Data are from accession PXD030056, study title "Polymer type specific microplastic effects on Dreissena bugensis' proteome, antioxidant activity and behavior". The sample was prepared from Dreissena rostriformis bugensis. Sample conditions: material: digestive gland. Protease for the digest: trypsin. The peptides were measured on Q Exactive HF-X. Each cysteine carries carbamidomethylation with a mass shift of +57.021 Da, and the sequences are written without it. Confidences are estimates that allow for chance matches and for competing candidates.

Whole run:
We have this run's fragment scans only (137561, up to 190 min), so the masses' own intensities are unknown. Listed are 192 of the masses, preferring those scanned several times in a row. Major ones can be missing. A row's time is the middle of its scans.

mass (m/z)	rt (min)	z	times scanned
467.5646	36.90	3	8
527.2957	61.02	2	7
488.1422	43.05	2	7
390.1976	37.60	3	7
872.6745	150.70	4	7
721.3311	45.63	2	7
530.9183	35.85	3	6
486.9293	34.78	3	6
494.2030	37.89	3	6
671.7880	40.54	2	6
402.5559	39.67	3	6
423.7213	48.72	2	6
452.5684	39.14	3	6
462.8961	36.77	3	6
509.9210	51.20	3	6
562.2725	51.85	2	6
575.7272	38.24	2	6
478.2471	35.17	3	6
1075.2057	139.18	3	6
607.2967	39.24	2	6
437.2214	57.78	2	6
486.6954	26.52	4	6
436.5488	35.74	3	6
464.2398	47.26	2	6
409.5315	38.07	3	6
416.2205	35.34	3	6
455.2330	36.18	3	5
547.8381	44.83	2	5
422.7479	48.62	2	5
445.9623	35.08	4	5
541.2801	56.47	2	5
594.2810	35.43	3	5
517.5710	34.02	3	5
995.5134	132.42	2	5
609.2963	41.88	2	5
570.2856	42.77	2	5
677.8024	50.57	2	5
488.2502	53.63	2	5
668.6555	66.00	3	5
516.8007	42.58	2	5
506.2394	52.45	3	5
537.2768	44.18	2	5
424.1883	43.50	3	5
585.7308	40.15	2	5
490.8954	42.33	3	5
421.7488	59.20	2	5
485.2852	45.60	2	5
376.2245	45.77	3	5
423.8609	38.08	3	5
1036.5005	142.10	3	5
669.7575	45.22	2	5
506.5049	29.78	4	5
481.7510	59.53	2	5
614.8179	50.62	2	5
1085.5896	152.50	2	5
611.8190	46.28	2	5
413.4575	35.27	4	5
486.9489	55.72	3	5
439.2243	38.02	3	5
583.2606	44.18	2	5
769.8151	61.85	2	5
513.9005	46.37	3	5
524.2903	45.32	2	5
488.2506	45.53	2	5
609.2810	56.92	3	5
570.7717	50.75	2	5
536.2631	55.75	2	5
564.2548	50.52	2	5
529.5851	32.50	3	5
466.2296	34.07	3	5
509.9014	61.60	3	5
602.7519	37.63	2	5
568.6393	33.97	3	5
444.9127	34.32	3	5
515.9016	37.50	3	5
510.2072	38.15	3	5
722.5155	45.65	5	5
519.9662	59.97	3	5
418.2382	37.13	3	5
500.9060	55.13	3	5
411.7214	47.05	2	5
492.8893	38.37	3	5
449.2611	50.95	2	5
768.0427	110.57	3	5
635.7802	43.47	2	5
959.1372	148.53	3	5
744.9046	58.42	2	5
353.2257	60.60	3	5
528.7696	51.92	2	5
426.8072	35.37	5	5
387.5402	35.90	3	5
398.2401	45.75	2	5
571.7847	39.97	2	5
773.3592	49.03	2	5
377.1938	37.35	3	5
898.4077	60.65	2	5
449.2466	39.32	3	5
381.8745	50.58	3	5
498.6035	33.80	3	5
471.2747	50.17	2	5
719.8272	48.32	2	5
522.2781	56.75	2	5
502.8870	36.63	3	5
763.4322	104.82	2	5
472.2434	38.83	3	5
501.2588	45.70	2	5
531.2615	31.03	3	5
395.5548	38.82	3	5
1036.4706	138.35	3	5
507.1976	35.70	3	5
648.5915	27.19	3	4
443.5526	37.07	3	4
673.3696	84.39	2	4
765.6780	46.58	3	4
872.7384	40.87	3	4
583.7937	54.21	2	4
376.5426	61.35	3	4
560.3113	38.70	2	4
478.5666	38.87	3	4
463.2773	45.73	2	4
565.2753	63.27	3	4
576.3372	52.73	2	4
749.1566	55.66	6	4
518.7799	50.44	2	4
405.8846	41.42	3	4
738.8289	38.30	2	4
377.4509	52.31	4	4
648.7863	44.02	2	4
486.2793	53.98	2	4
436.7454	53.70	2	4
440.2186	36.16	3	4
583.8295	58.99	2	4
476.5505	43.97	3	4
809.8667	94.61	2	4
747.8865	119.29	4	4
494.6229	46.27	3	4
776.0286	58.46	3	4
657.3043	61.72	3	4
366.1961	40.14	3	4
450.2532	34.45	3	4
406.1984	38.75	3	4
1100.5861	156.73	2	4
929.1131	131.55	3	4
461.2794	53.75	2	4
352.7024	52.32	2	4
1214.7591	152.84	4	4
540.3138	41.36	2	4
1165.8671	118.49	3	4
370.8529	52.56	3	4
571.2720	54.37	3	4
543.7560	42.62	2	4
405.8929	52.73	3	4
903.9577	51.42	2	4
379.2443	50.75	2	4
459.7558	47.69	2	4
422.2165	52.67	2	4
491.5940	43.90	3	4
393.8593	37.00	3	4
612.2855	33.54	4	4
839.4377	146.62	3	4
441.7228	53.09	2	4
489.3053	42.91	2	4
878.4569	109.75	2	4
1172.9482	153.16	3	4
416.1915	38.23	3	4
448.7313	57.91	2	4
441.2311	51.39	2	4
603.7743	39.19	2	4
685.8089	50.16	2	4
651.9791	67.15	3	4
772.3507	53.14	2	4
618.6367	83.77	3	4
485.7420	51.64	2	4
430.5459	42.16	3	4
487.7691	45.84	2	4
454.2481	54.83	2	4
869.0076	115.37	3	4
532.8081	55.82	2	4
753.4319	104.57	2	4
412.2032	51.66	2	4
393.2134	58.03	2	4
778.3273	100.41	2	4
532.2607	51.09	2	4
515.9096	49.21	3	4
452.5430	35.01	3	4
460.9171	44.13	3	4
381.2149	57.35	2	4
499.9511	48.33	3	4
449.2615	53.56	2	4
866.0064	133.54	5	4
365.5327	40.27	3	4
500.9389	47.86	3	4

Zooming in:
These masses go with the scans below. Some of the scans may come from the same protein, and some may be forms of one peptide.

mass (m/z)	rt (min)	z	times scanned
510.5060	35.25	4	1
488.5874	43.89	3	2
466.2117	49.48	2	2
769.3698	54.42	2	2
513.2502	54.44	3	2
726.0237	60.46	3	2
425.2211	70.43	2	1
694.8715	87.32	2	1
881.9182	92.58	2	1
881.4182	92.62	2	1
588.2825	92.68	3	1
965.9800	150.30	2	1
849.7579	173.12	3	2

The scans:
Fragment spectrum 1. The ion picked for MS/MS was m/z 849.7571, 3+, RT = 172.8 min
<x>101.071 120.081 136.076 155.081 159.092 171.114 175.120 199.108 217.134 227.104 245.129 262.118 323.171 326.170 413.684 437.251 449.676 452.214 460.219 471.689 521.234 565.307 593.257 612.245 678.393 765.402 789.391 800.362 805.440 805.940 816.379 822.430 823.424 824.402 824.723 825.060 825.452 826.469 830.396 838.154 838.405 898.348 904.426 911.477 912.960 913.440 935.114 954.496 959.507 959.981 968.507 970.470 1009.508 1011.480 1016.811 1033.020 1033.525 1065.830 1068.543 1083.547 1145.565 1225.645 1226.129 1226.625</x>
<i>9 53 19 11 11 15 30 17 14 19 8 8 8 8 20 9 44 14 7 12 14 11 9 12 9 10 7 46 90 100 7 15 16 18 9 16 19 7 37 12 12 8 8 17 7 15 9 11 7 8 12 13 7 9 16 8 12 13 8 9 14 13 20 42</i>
Peak annotations: none
Peptide candidates: no reliable match

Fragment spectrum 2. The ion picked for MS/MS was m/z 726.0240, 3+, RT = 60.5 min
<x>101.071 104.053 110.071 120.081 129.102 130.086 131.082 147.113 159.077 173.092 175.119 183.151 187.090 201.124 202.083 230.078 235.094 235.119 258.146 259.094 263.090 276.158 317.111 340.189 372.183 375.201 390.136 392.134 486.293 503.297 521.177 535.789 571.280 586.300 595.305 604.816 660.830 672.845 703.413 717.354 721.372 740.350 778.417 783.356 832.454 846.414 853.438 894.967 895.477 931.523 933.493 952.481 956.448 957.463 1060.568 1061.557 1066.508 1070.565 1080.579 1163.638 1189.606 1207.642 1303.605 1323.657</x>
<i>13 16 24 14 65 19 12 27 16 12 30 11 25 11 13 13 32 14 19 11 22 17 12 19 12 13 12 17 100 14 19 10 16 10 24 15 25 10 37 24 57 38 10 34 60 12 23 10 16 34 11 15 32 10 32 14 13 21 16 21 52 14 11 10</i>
Peak annotations: none
Peptide candidates: no reliable match

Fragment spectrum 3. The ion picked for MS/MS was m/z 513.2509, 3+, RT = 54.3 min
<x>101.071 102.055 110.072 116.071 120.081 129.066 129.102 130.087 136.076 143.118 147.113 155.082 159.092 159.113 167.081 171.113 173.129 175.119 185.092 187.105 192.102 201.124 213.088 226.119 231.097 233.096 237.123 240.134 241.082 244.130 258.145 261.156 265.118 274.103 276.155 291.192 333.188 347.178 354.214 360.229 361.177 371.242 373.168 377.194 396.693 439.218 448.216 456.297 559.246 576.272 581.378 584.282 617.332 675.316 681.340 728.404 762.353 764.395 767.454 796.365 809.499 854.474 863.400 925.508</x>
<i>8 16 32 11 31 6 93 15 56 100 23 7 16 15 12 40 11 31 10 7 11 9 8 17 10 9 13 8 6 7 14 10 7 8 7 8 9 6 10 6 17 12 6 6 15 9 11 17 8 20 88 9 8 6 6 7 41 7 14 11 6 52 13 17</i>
Peak annotations: 147.113 = y1+, 276.155 = y2+, 439.218 = y3+, 681.340 = y5+, 796.365 = y6+, 171.113 = b2+, 129.102 = y1-H2O+, 130.087 = y1-NH3+, 258.145 = y2-H2O+, 675.316 = y11-H2O++, 143.118 = a2+, 102.055 = imm. E, 136.076 = imm. Y
Peptide candidates:
1. GIEEANKDLEYEK (prob. 0.99)
Source protein: PDXDC1-like third domain-containing protein (DPMN_026824, A0A9D4LU50, Dreissena polymorpha)
Likely also present: VASGEPLPVR, 2+, precursor 512.79. Ions: 175.119 = y1+, 371.242 = y3+, 581.378 = y5+, 854.474 = y8+, 925.508 = y9+

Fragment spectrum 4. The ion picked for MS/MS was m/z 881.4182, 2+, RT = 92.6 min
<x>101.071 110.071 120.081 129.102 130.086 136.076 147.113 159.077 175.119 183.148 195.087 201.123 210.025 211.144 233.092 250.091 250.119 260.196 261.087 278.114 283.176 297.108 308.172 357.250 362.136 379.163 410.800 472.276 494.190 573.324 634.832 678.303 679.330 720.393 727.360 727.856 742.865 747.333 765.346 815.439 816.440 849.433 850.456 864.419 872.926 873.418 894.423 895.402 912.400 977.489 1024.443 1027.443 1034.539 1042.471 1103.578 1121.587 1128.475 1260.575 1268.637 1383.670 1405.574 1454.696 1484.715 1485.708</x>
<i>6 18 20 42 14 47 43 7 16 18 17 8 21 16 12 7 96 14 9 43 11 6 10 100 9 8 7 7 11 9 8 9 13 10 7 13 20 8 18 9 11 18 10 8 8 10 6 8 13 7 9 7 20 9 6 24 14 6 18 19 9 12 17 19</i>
Peak annotations: 147.113 = y1+, 260.196 = y2+, 357.250 = y3+, 472.276 = y4+, 573.324 = y5+, 720.393 = y6+, 849.433 = y7+, 1034.539 = y9+, 1121.587 = y10+, 1268.637 = y11+, 634.832 = y11++, 1383.670 = y12+, 1484.715 = y13+, 742.865 = y13++, 278.114 = b2+, 379.163 = b3+, 494.190 = b4+, 1405.574 = b12+, 129.102 = y1-H2O+, 130.086 = y1-NH3+, 1103.578 = y10-H2O+, 261.087 = b2-NH3+, 362.136 = b3-NH3+, 895.402 = b8-H2O+, 1024.443 = b9-H2O+, 250.119 = a2+, 183.148 = internal PL-CO, 211.144 = internal PL, 120.081 = imm. F, 136.076 = imm. Y, 1485.708 = y13+ iso1
Peptide candidates:
1. NYTDFSGKEFTDPLK (prob. 0.99)
Source protein: Phytanoyl-CoA dioxygenase family protein (DPMN_108274, A0A9D4K8T4, Dreissena polymorpha)

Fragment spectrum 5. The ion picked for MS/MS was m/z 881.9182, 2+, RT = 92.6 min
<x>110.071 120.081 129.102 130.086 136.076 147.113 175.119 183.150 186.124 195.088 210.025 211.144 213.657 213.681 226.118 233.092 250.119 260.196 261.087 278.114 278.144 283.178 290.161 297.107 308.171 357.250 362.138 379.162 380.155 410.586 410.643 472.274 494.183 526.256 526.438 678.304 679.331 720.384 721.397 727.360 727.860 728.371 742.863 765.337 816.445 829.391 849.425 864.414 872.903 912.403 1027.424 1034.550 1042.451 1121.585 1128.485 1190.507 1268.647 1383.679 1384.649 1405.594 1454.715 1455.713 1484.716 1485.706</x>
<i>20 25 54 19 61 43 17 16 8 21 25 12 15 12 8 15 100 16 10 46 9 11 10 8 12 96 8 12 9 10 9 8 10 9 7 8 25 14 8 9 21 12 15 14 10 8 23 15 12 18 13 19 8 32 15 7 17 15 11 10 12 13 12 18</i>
Peak annotations: 147.113 = y1+, 260.196 = y2+, 357.250 = y3+, 472.274 = y4+, 720.384 = y6+, 849.425 = y7+, 1034.550 = y9+, 1121.585 = y10+, 1268.647 = y11+, 1383.679 = y12+, 1484.716 = y13+, 742.863 = y13++, 278.114 = b2+, 379.162 = b3+, 494.183 = b4+, 1042.451 = b9+, 1405.594 = b12+, 129.102 = y1-H2O+, 130.086 = y1-NH3+, 261.087 = b2-NH3+, 362.138 = b3-NH3+, 250.119 = a2+, 872.903 = prec-NH3++, 183.150 = internal PL-CO, 186.124 = internal GK, 211.144 = internal PL, 120.081 = imm. F, 136.076 = imm. Y
Peptide candidates:
1. NYTDFSGKEFTDPLK as its M+1 isotope (prob. 0.99)
Source protein: Phytanoyl-CoA dioxygenase family protein (DPMN_108274, A0A9D4K8T4, Dreissena polymorpha)

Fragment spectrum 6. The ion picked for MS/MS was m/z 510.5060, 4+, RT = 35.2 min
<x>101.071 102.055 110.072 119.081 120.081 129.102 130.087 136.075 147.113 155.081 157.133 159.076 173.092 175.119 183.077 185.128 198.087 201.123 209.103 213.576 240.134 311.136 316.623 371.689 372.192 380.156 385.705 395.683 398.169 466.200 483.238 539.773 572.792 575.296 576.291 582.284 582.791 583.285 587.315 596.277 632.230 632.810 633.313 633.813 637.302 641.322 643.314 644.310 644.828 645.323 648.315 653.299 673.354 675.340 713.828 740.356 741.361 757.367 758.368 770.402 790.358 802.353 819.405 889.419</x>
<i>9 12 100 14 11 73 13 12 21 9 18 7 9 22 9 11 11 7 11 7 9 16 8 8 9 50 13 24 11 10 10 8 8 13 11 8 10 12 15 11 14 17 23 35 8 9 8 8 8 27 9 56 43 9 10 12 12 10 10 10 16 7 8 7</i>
Peak annotations: 175.119 = y1+, 596.277 = y5+, 653.299 = y6+, 790.358 = y7+, 395.683 = y7++, 889.419 = y8+, 572.792 = y11++, 641.322 = y12++, 637.302 = y18+++, 757.367 = b7+, 483.238 = b9++, 539.773 = b10++, 575.296 = b11++, 632.810 = y12-NH3++, 102.055 = imm. E, 110.072 = imm. H, 120.081 = imm. F, 136.075 = imm. Y, 633.313 = y12-NH3++ iso1, 633.813 = y12-NH3++ iso2, 758.368 = b7+ iso1
Peptide candidates:
1. KGEASFHHALAVHGSYGNR as its M+1 isotope (prob. 0.99)
Source protein: Phytanoyl-CoA dioxygenase family protein (DPMN_194209, A0A9D3Y3T9, Dreissena polymorpha)

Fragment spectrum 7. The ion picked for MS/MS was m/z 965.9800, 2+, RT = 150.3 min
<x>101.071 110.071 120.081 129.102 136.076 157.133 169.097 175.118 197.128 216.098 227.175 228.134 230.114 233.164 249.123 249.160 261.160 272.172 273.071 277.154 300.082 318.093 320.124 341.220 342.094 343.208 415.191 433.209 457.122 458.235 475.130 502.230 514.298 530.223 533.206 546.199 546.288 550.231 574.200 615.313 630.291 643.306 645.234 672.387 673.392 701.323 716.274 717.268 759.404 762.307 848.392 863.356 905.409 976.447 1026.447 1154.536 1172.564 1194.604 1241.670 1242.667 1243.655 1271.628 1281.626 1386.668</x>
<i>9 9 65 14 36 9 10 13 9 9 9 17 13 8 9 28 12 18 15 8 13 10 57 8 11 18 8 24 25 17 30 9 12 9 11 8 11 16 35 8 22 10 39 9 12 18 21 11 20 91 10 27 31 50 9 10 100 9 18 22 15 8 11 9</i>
Peak annotations: 550.231 = y4+, 762.307 = y6+, 863.356 = y7+, 976.447 = y8+, 1172.564 = y10+, 1271.628 = y11+, 320.124 = b3+, 433.209 = b4+, 546.288 = b5+, 759.404 = b7+, 129.102 = y1-H2O+, 533.206 = y4-NH3+, 643.306 = b6-NH3+, 197.128 = internal VP, 227.175 = internal LL, 228.134 = internal LN, 233.164 = internal FL-CO, 261.160 = internal FL, 341.220 = internal LLN, 101.071 = imm. Q, 120.081 = imm. F
Peptide candidates:
1. DGFLLNVPVLTPDQCDK (prob. 0.99)
Source protein: Phytanoyl-CoA dioxygenase family protein (DPMN_194209, A0A9D3Y3T9, Dreissena polymorpha)

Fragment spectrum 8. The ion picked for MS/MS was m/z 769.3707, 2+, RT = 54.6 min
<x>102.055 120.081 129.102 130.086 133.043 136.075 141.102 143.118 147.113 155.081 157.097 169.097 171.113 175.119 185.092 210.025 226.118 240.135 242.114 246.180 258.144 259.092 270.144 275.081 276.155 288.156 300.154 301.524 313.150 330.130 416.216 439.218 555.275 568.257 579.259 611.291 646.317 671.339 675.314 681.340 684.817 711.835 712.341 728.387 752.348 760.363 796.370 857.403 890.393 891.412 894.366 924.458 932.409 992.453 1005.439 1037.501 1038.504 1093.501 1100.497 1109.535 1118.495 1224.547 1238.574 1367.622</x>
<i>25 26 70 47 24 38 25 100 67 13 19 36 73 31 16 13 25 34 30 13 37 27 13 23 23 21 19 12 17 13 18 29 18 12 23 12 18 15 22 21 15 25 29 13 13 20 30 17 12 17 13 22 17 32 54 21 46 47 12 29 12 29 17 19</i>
Same neutral mass as scan 3, at another charge and at about the same time. Recurring here: scan 3's b2+, y1+, y2+, y3+, y5+ and y6+.
Peak annotations: 147.113 = y1+, 276.155 = y2+, 439.218 = y3+, 568.257 = y4+, 681.340 = y5+, 796.370 = y6+, 924.458 = y7+, 1038.504 = y8+, 1109.535 = y9+, 555.275 = y9++, 1238.574 = y10+, 1367.622 = y11+, 171.113 = b2+, 300.154 = b3+, 857.403 = b8+, 129.102 = y1-H2O+, 130.086 = y1-NH3+, 258.144 = y2-H2O+, 611.291 = y10-NH3++, 675.314 = y11-H2O++, 143.118 = a2+, 760.363 = prec-H2O++, 259.092 = internal EE, 330.130 = internal EEA, 102.055 = imm. E, 136.075 = imm. Y
Peptide candidates:
1. GIEEANKDLEYEK (prob. 0.99)
Source protein: PDXDC1-like third domain-containing protein (DPMN_026824, A0A9D4LU50, Dreissena polymorpha)

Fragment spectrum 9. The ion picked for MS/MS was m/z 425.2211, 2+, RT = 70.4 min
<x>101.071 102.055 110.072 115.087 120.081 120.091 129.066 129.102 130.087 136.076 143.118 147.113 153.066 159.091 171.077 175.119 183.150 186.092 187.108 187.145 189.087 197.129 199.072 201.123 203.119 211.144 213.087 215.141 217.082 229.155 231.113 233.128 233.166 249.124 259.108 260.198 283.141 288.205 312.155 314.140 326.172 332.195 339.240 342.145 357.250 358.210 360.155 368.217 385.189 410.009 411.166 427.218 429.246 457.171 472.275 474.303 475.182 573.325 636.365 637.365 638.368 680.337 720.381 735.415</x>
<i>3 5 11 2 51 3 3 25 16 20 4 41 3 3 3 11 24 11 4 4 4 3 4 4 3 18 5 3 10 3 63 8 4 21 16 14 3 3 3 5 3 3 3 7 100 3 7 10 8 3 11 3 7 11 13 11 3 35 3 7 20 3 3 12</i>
Against scan 4, the neutral mass is about 912.39 Da lighter. The peaks in common include that scan's y1+, y2+, y3+, y4+ and y5+.
Peak annotations: 147.113 = y1+, 260.198 = y2+, 357.250 = y3+, 472.275 = y4+, 573.325 = y5+, 129.102 = y1-H2O+, 130.087 = y1-NH3+, 339.240 = y3-H2O+, 259.108 = b2-H2O+, 360.155 = b3-H2O+, 475.182 = b4-H2O+, 102.055 = a1+, 249.124 = a2+, 183.150 = internal PL-CO, 189.087 = internal TD-CO, 199.072 = internal TD-H2O, 211.144 = internal PL, 213.087 = internal DP, 217.082 = internal TD, 326.172 = internal DPL, 427.218 = internal TDPL, 120.081 = imm. F
Peptide candidates:
1. EFTDPLK (prob. 0.99)
Source protein: Phytanoyl-CoA dioxygenase family protein (DPMN_108274, A0A9D4K8T4, Dreissena polymorpha)

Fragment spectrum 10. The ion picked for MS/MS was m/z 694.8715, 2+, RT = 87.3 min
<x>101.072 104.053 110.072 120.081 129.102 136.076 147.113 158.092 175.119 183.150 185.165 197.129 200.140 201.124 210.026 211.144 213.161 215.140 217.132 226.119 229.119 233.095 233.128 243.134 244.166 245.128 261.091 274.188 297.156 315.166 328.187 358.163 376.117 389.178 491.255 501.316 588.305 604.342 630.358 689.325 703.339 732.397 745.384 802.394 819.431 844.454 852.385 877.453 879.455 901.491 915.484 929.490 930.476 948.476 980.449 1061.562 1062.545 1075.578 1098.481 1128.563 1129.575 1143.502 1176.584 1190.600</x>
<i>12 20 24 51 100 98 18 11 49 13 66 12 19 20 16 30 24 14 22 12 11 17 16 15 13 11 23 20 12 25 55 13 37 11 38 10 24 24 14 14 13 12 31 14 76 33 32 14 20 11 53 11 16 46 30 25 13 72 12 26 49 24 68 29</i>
Peak annotations: 175.119 = y1+, 491.255 = y4+, 604.342 = y5+, 732.397 = y6+, 819.431 = y7+, 948.476 = y8+, 1061.562 = y9+, 1176.584 = y10+, 213.161 = b2+, 328.187 = b3+, 158.092 = y1-NH3+, 930.476 = y8-H2O+, 185.165 = a2+, 358.163 = internal DLE, 101.072 = imm. Q
Peptide candidates:
1. LVDLESQLSQTR (prob. 0.99)
Source protein: Uncharacterized protein (DPMN_154409, A0A9D4JAC1, Dreissena polymorpha)

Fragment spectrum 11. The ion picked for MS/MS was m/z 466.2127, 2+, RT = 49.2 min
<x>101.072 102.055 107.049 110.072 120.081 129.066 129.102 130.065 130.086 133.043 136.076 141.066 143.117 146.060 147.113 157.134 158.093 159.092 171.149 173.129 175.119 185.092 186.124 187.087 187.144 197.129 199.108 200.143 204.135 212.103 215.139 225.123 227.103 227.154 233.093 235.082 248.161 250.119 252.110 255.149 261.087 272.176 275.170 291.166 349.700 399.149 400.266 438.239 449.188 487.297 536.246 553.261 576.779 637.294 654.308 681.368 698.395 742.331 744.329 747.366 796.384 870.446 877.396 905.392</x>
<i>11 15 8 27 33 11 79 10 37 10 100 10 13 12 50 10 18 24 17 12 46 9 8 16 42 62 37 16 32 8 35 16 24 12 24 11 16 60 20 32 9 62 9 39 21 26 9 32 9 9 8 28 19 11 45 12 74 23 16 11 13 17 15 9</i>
Against scan 4, this peptide measures about 830.41 Da lighter. The peaks in common include that scan's y1+. Shifted by that mass: that scan's y9+ to 204.135 (y2+ here), y12+ to 553.261 (y5+ here), y13+ to 654.308 (y6+ here).
Peak annotations: 147.113 = y1+, 204.135 = y2+, 291.166 = y3+, 438.239 = y4+, 553.261 = y5+, 654.308 = y6+, 129.102 = y1-H2O+, 130.086 = y1-NH3+, 186.124 = y2-H2O+, 261.087 = b2-NH3+, 250.119 = a2+, 120.081 = imm. F, 136.076 = imm. Y
Peptide candidates:
1. NYTDFSGK (prob. 0.99)
Source protein: Phytanoyl-CoA dioxygenase family protein (DPMN_108274, A0A9D4K8T4, Dreissena polymorpha)

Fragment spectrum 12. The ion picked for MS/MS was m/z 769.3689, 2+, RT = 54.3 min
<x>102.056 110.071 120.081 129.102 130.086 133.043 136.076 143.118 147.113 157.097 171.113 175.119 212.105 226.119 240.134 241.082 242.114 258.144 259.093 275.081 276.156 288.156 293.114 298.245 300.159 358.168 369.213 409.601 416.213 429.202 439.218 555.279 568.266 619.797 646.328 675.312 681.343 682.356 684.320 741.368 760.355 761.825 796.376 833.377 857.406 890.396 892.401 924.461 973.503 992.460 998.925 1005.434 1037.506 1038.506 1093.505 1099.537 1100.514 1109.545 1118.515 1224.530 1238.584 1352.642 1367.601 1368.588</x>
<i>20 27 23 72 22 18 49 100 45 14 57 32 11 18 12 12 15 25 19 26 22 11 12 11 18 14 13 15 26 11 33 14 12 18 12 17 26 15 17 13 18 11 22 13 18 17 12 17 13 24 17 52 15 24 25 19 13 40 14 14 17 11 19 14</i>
Same precursor as scan 8 and at about the same time. Recurring here: that scan's y4+, y5+, y6+, y7+, y8+, y9+, y9++ and y10+.
Peak annotations: 147.113 = y1+, 276.156 = y2+, 439.218 = y3+, 568.266 = y4+, 681.343 = y5+, 796.376 = y6+, 924.461 = y7+, 1038.506 = y8+, 1109.545 = y9+, 555.279 = y9++, 1238.584 = y10+, 619.797 = y10++, 684.320 = y11++, 171.113 = b2+, 300.159 = b3+, 429.202 = b4+, 857.406 = b8+, 1099.537 = b10+, 129.102 = y1-H2O+, 130.086 = y1-NH3+, 258.144 = y2-H2O+, 675.312 = y11-H2O++, 143.118 = a2+, 760.355 = prec-H2O++, 241.082 = internal EE-H2O, 259.093 = internal EE, 293.114 = internal EY, 102.056 = imm. E, 136.076 = imm. Y
Peptide candidates:
1. GIEEANKDLEYEK (prob. 0.99)
Source protein: PDXDC1-like third domain-containing protein (DPMN_026824, A0A9D4LU50, Dreissena polymorpha)

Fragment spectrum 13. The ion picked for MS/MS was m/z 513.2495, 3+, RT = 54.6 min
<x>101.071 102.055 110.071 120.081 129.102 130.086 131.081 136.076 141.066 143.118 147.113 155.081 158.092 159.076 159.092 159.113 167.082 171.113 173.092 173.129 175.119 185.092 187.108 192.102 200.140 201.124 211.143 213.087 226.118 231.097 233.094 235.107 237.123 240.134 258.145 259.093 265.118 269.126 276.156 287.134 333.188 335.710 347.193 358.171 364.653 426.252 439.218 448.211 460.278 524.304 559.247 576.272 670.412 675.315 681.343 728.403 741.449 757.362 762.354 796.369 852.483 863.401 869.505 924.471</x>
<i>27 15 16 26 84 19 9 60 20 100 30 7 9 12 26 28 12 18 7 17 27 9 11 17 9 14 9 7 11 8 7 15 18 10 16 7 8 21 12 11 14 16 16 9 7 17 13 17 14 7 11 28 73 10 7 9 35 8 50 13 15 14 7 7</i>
Same neutral mass as scan 8, in a different charge state and at about the same time. Recurring here: scan 8's b2+, y1+, y2+, y3+, y5+, y6+ and y7+.
Peak annotations: 147.113 = y1+, 276.156 = y2+, 439.218 = y3+, 681.343 = y5+, 796.369 = y6+, 924.471 = y7+, 171.113 = b2+, 129.102 = y1-H2O+, 130.086 = y1-NH3+, 258.145 = y2-H2O+, 675.315 = y11-H2O++, 143.118 = a2+, 358.171 = internal NKD, 102.055 = imm. E, 136.076 = imm. Y
Peptide candidates:
1. GIEEANKDLEYEK (prob. 0.99)
Source protein: PDXDC1-like third domain-containing protein (DPMN_026824, A0A9D4LU50, Dreissena polymorpha)

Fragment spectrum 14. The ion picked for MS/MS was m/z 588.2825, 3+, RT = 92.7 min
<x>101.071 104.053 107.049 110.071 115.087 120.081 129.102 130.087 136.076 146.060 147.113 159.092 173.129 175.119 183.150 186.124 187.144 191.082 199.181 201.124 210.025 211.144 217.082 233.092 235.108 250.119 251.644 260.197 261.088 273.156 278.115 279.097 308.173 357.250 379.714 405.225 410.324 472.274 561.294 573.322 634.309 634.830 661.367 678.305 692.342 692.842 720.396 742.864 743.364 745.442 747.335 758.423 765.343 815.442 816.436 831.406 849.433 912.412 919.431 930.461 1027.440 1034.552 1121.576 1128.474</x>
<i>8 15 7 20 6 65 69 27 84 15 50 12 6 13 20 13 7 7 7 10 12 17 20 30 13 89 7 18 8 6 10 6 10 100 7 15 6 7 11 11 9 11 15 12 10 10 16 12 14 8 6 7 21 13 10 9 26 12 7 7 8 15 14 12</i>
Peak annotations: 147.113 = y1+, 260.197 = y2+, 357.250 = y3+, 472.274 = y4+, 573.322 = y5+, 720.396 = y6+, 849.433 = y7+, 1034.552 = y9+, 1121.576 = y10+, 561.294 = y10++, 634.830 = y11++, 692.342 = y12++, 742.864 = y13++, 278.115 = b2+, 129.102 = y1-H2O+, 130.087 = y1-NH3+, 261.088 = b2-NH3+, 250.119 = a2+, 183.150 = internal PL-CO, 186.124 = internal GK, 211.144 = internal PL, 217.082 = internal TD, 235.108 = internal FS, 273.156 = internal SGK, 120.081 = imm. F, 136.076 = imm. Y, 692.842 = y12++ iso1, 743.364 = y13++ iso1
Peptide candidates:
1. NYTDFSGKEFTDPLK as its M+1 isotope (prob. 0.99)
Source protein: Phytanoyl-CoA dioxygenase family protein (DPMN_108274, A0A9D4K8T4, Dreissena polymorpha)

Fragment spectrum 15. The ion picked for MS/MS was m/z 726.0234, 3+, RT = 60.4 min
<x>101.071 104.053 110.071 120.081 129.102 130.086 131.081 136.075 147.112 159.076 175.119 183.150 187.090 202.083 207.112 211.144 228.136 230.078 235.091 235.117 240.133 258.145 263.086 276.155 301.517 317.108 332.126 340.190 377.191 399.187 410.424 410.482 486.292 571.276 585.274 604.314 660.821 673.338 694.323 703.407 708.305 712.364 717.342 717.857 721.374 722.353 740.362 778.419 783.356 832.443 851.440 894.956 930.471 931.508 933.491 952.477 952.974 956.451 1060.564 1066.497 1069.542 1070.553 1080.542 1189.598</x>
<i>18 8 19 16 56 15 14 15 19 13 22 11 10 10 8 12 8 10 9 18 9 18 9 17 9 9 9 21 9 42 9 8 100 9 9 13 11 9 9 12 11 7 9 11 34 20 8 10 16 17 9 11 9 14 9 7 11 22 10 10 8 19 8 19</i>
Peak annotations: none
Peptide candidates: unknown

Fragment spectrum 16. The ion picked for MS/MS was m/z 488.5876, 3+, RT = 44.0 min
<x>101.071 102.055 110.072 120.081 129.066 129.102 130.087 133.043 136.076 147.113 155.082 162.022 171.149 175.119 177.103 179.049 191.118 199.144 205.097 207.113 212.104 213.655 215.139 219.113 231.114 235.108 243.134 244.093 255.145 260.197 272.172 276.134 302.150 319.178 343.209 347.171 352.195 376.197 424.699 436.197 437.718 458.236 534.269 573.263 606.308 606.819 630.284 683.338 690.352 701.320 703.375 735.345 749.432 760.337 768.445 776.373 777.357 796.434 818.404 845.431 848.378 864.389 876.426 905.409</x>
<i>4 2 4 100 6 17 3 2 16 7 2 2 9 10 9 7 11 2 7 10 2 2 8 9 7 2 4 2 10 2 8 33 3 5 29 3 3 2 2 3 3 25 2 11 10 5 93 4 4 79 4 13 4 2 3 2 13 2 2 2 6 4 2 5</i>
Peak annotations: none
Peptide candidates: none found

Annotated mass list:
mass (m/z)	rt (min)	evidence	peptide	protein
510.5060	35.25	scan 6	KGEASFHHALAVHGSYGNR as its M+1 isotope	Phytanoyl-CoA dioxygenase family protein (A0A9D3Y3T9)
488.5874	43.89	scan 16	not assigned	-
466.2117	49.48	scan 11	NYTDFSGK	Phytanoyl-CoA dioxygenase family protein (A0A9D4K8T4)
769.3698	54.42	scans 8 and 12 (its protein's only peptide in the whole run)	GIEEANKDLEYEK	PDXDC1-like third domain-containing protein (A0A9D4LU50) (rests on one peptide)
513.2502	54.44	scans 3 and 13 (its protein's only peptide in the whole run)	GIEEANKDLEYEK	PDXDC1-like third domain-containing protein (A0A9D4LU50) (rests on one peptide)
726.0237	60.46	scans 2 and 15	not assigned	-
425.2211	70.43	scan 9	EFTDPLK	Phytanoyl-CoA dioxygenase family protein (A0A9D4K8T4)
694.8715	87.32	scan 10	LVDLESQLSQTR	Uncharacterized protein (A0A9D4JAC1)
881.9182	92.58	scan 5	NYTDFSGKEFTDPLK as its M+1 isotope	Phytanoyl-CoA dioxygenase family protein (A0A9D4K8T4)
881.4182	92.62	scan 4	NYTDFSGKEFTDPLK	Phytanoyl-CoA dioxygenase family protein (A0A9D4K8T4)
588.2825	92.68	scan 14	NYTDFSGKEFTDPLK as its M+1 isotope	Phytanoyl-CoA dioxygenase family protein (A0A9D4K8T4)
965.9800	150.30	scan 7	DGFLLNVPVLTPDQCDK	Phytanoyl-CoA dioxygenase family protein (A0A9D3Y3T9)
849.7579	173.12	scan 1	not assigned	-

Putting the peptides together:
- Scans 4, 5, 9, 11 and 14: 3 peptides of Phytanoyl-CoA dioxygenase family protein (DPMN_108274, A0A9D4K8T4, Dreissena polymorpha). These scans cover residues 261-275 of its 290 residues.
- Scans 6 and 7: 2 peptides of Phytanoyl-CoA dioxygenase family protein (DPMN_194209, A0A9D3Y3T9, Dreissena polymorpha). These scans cover residues 49-65 and 241-259 of its 317 residues.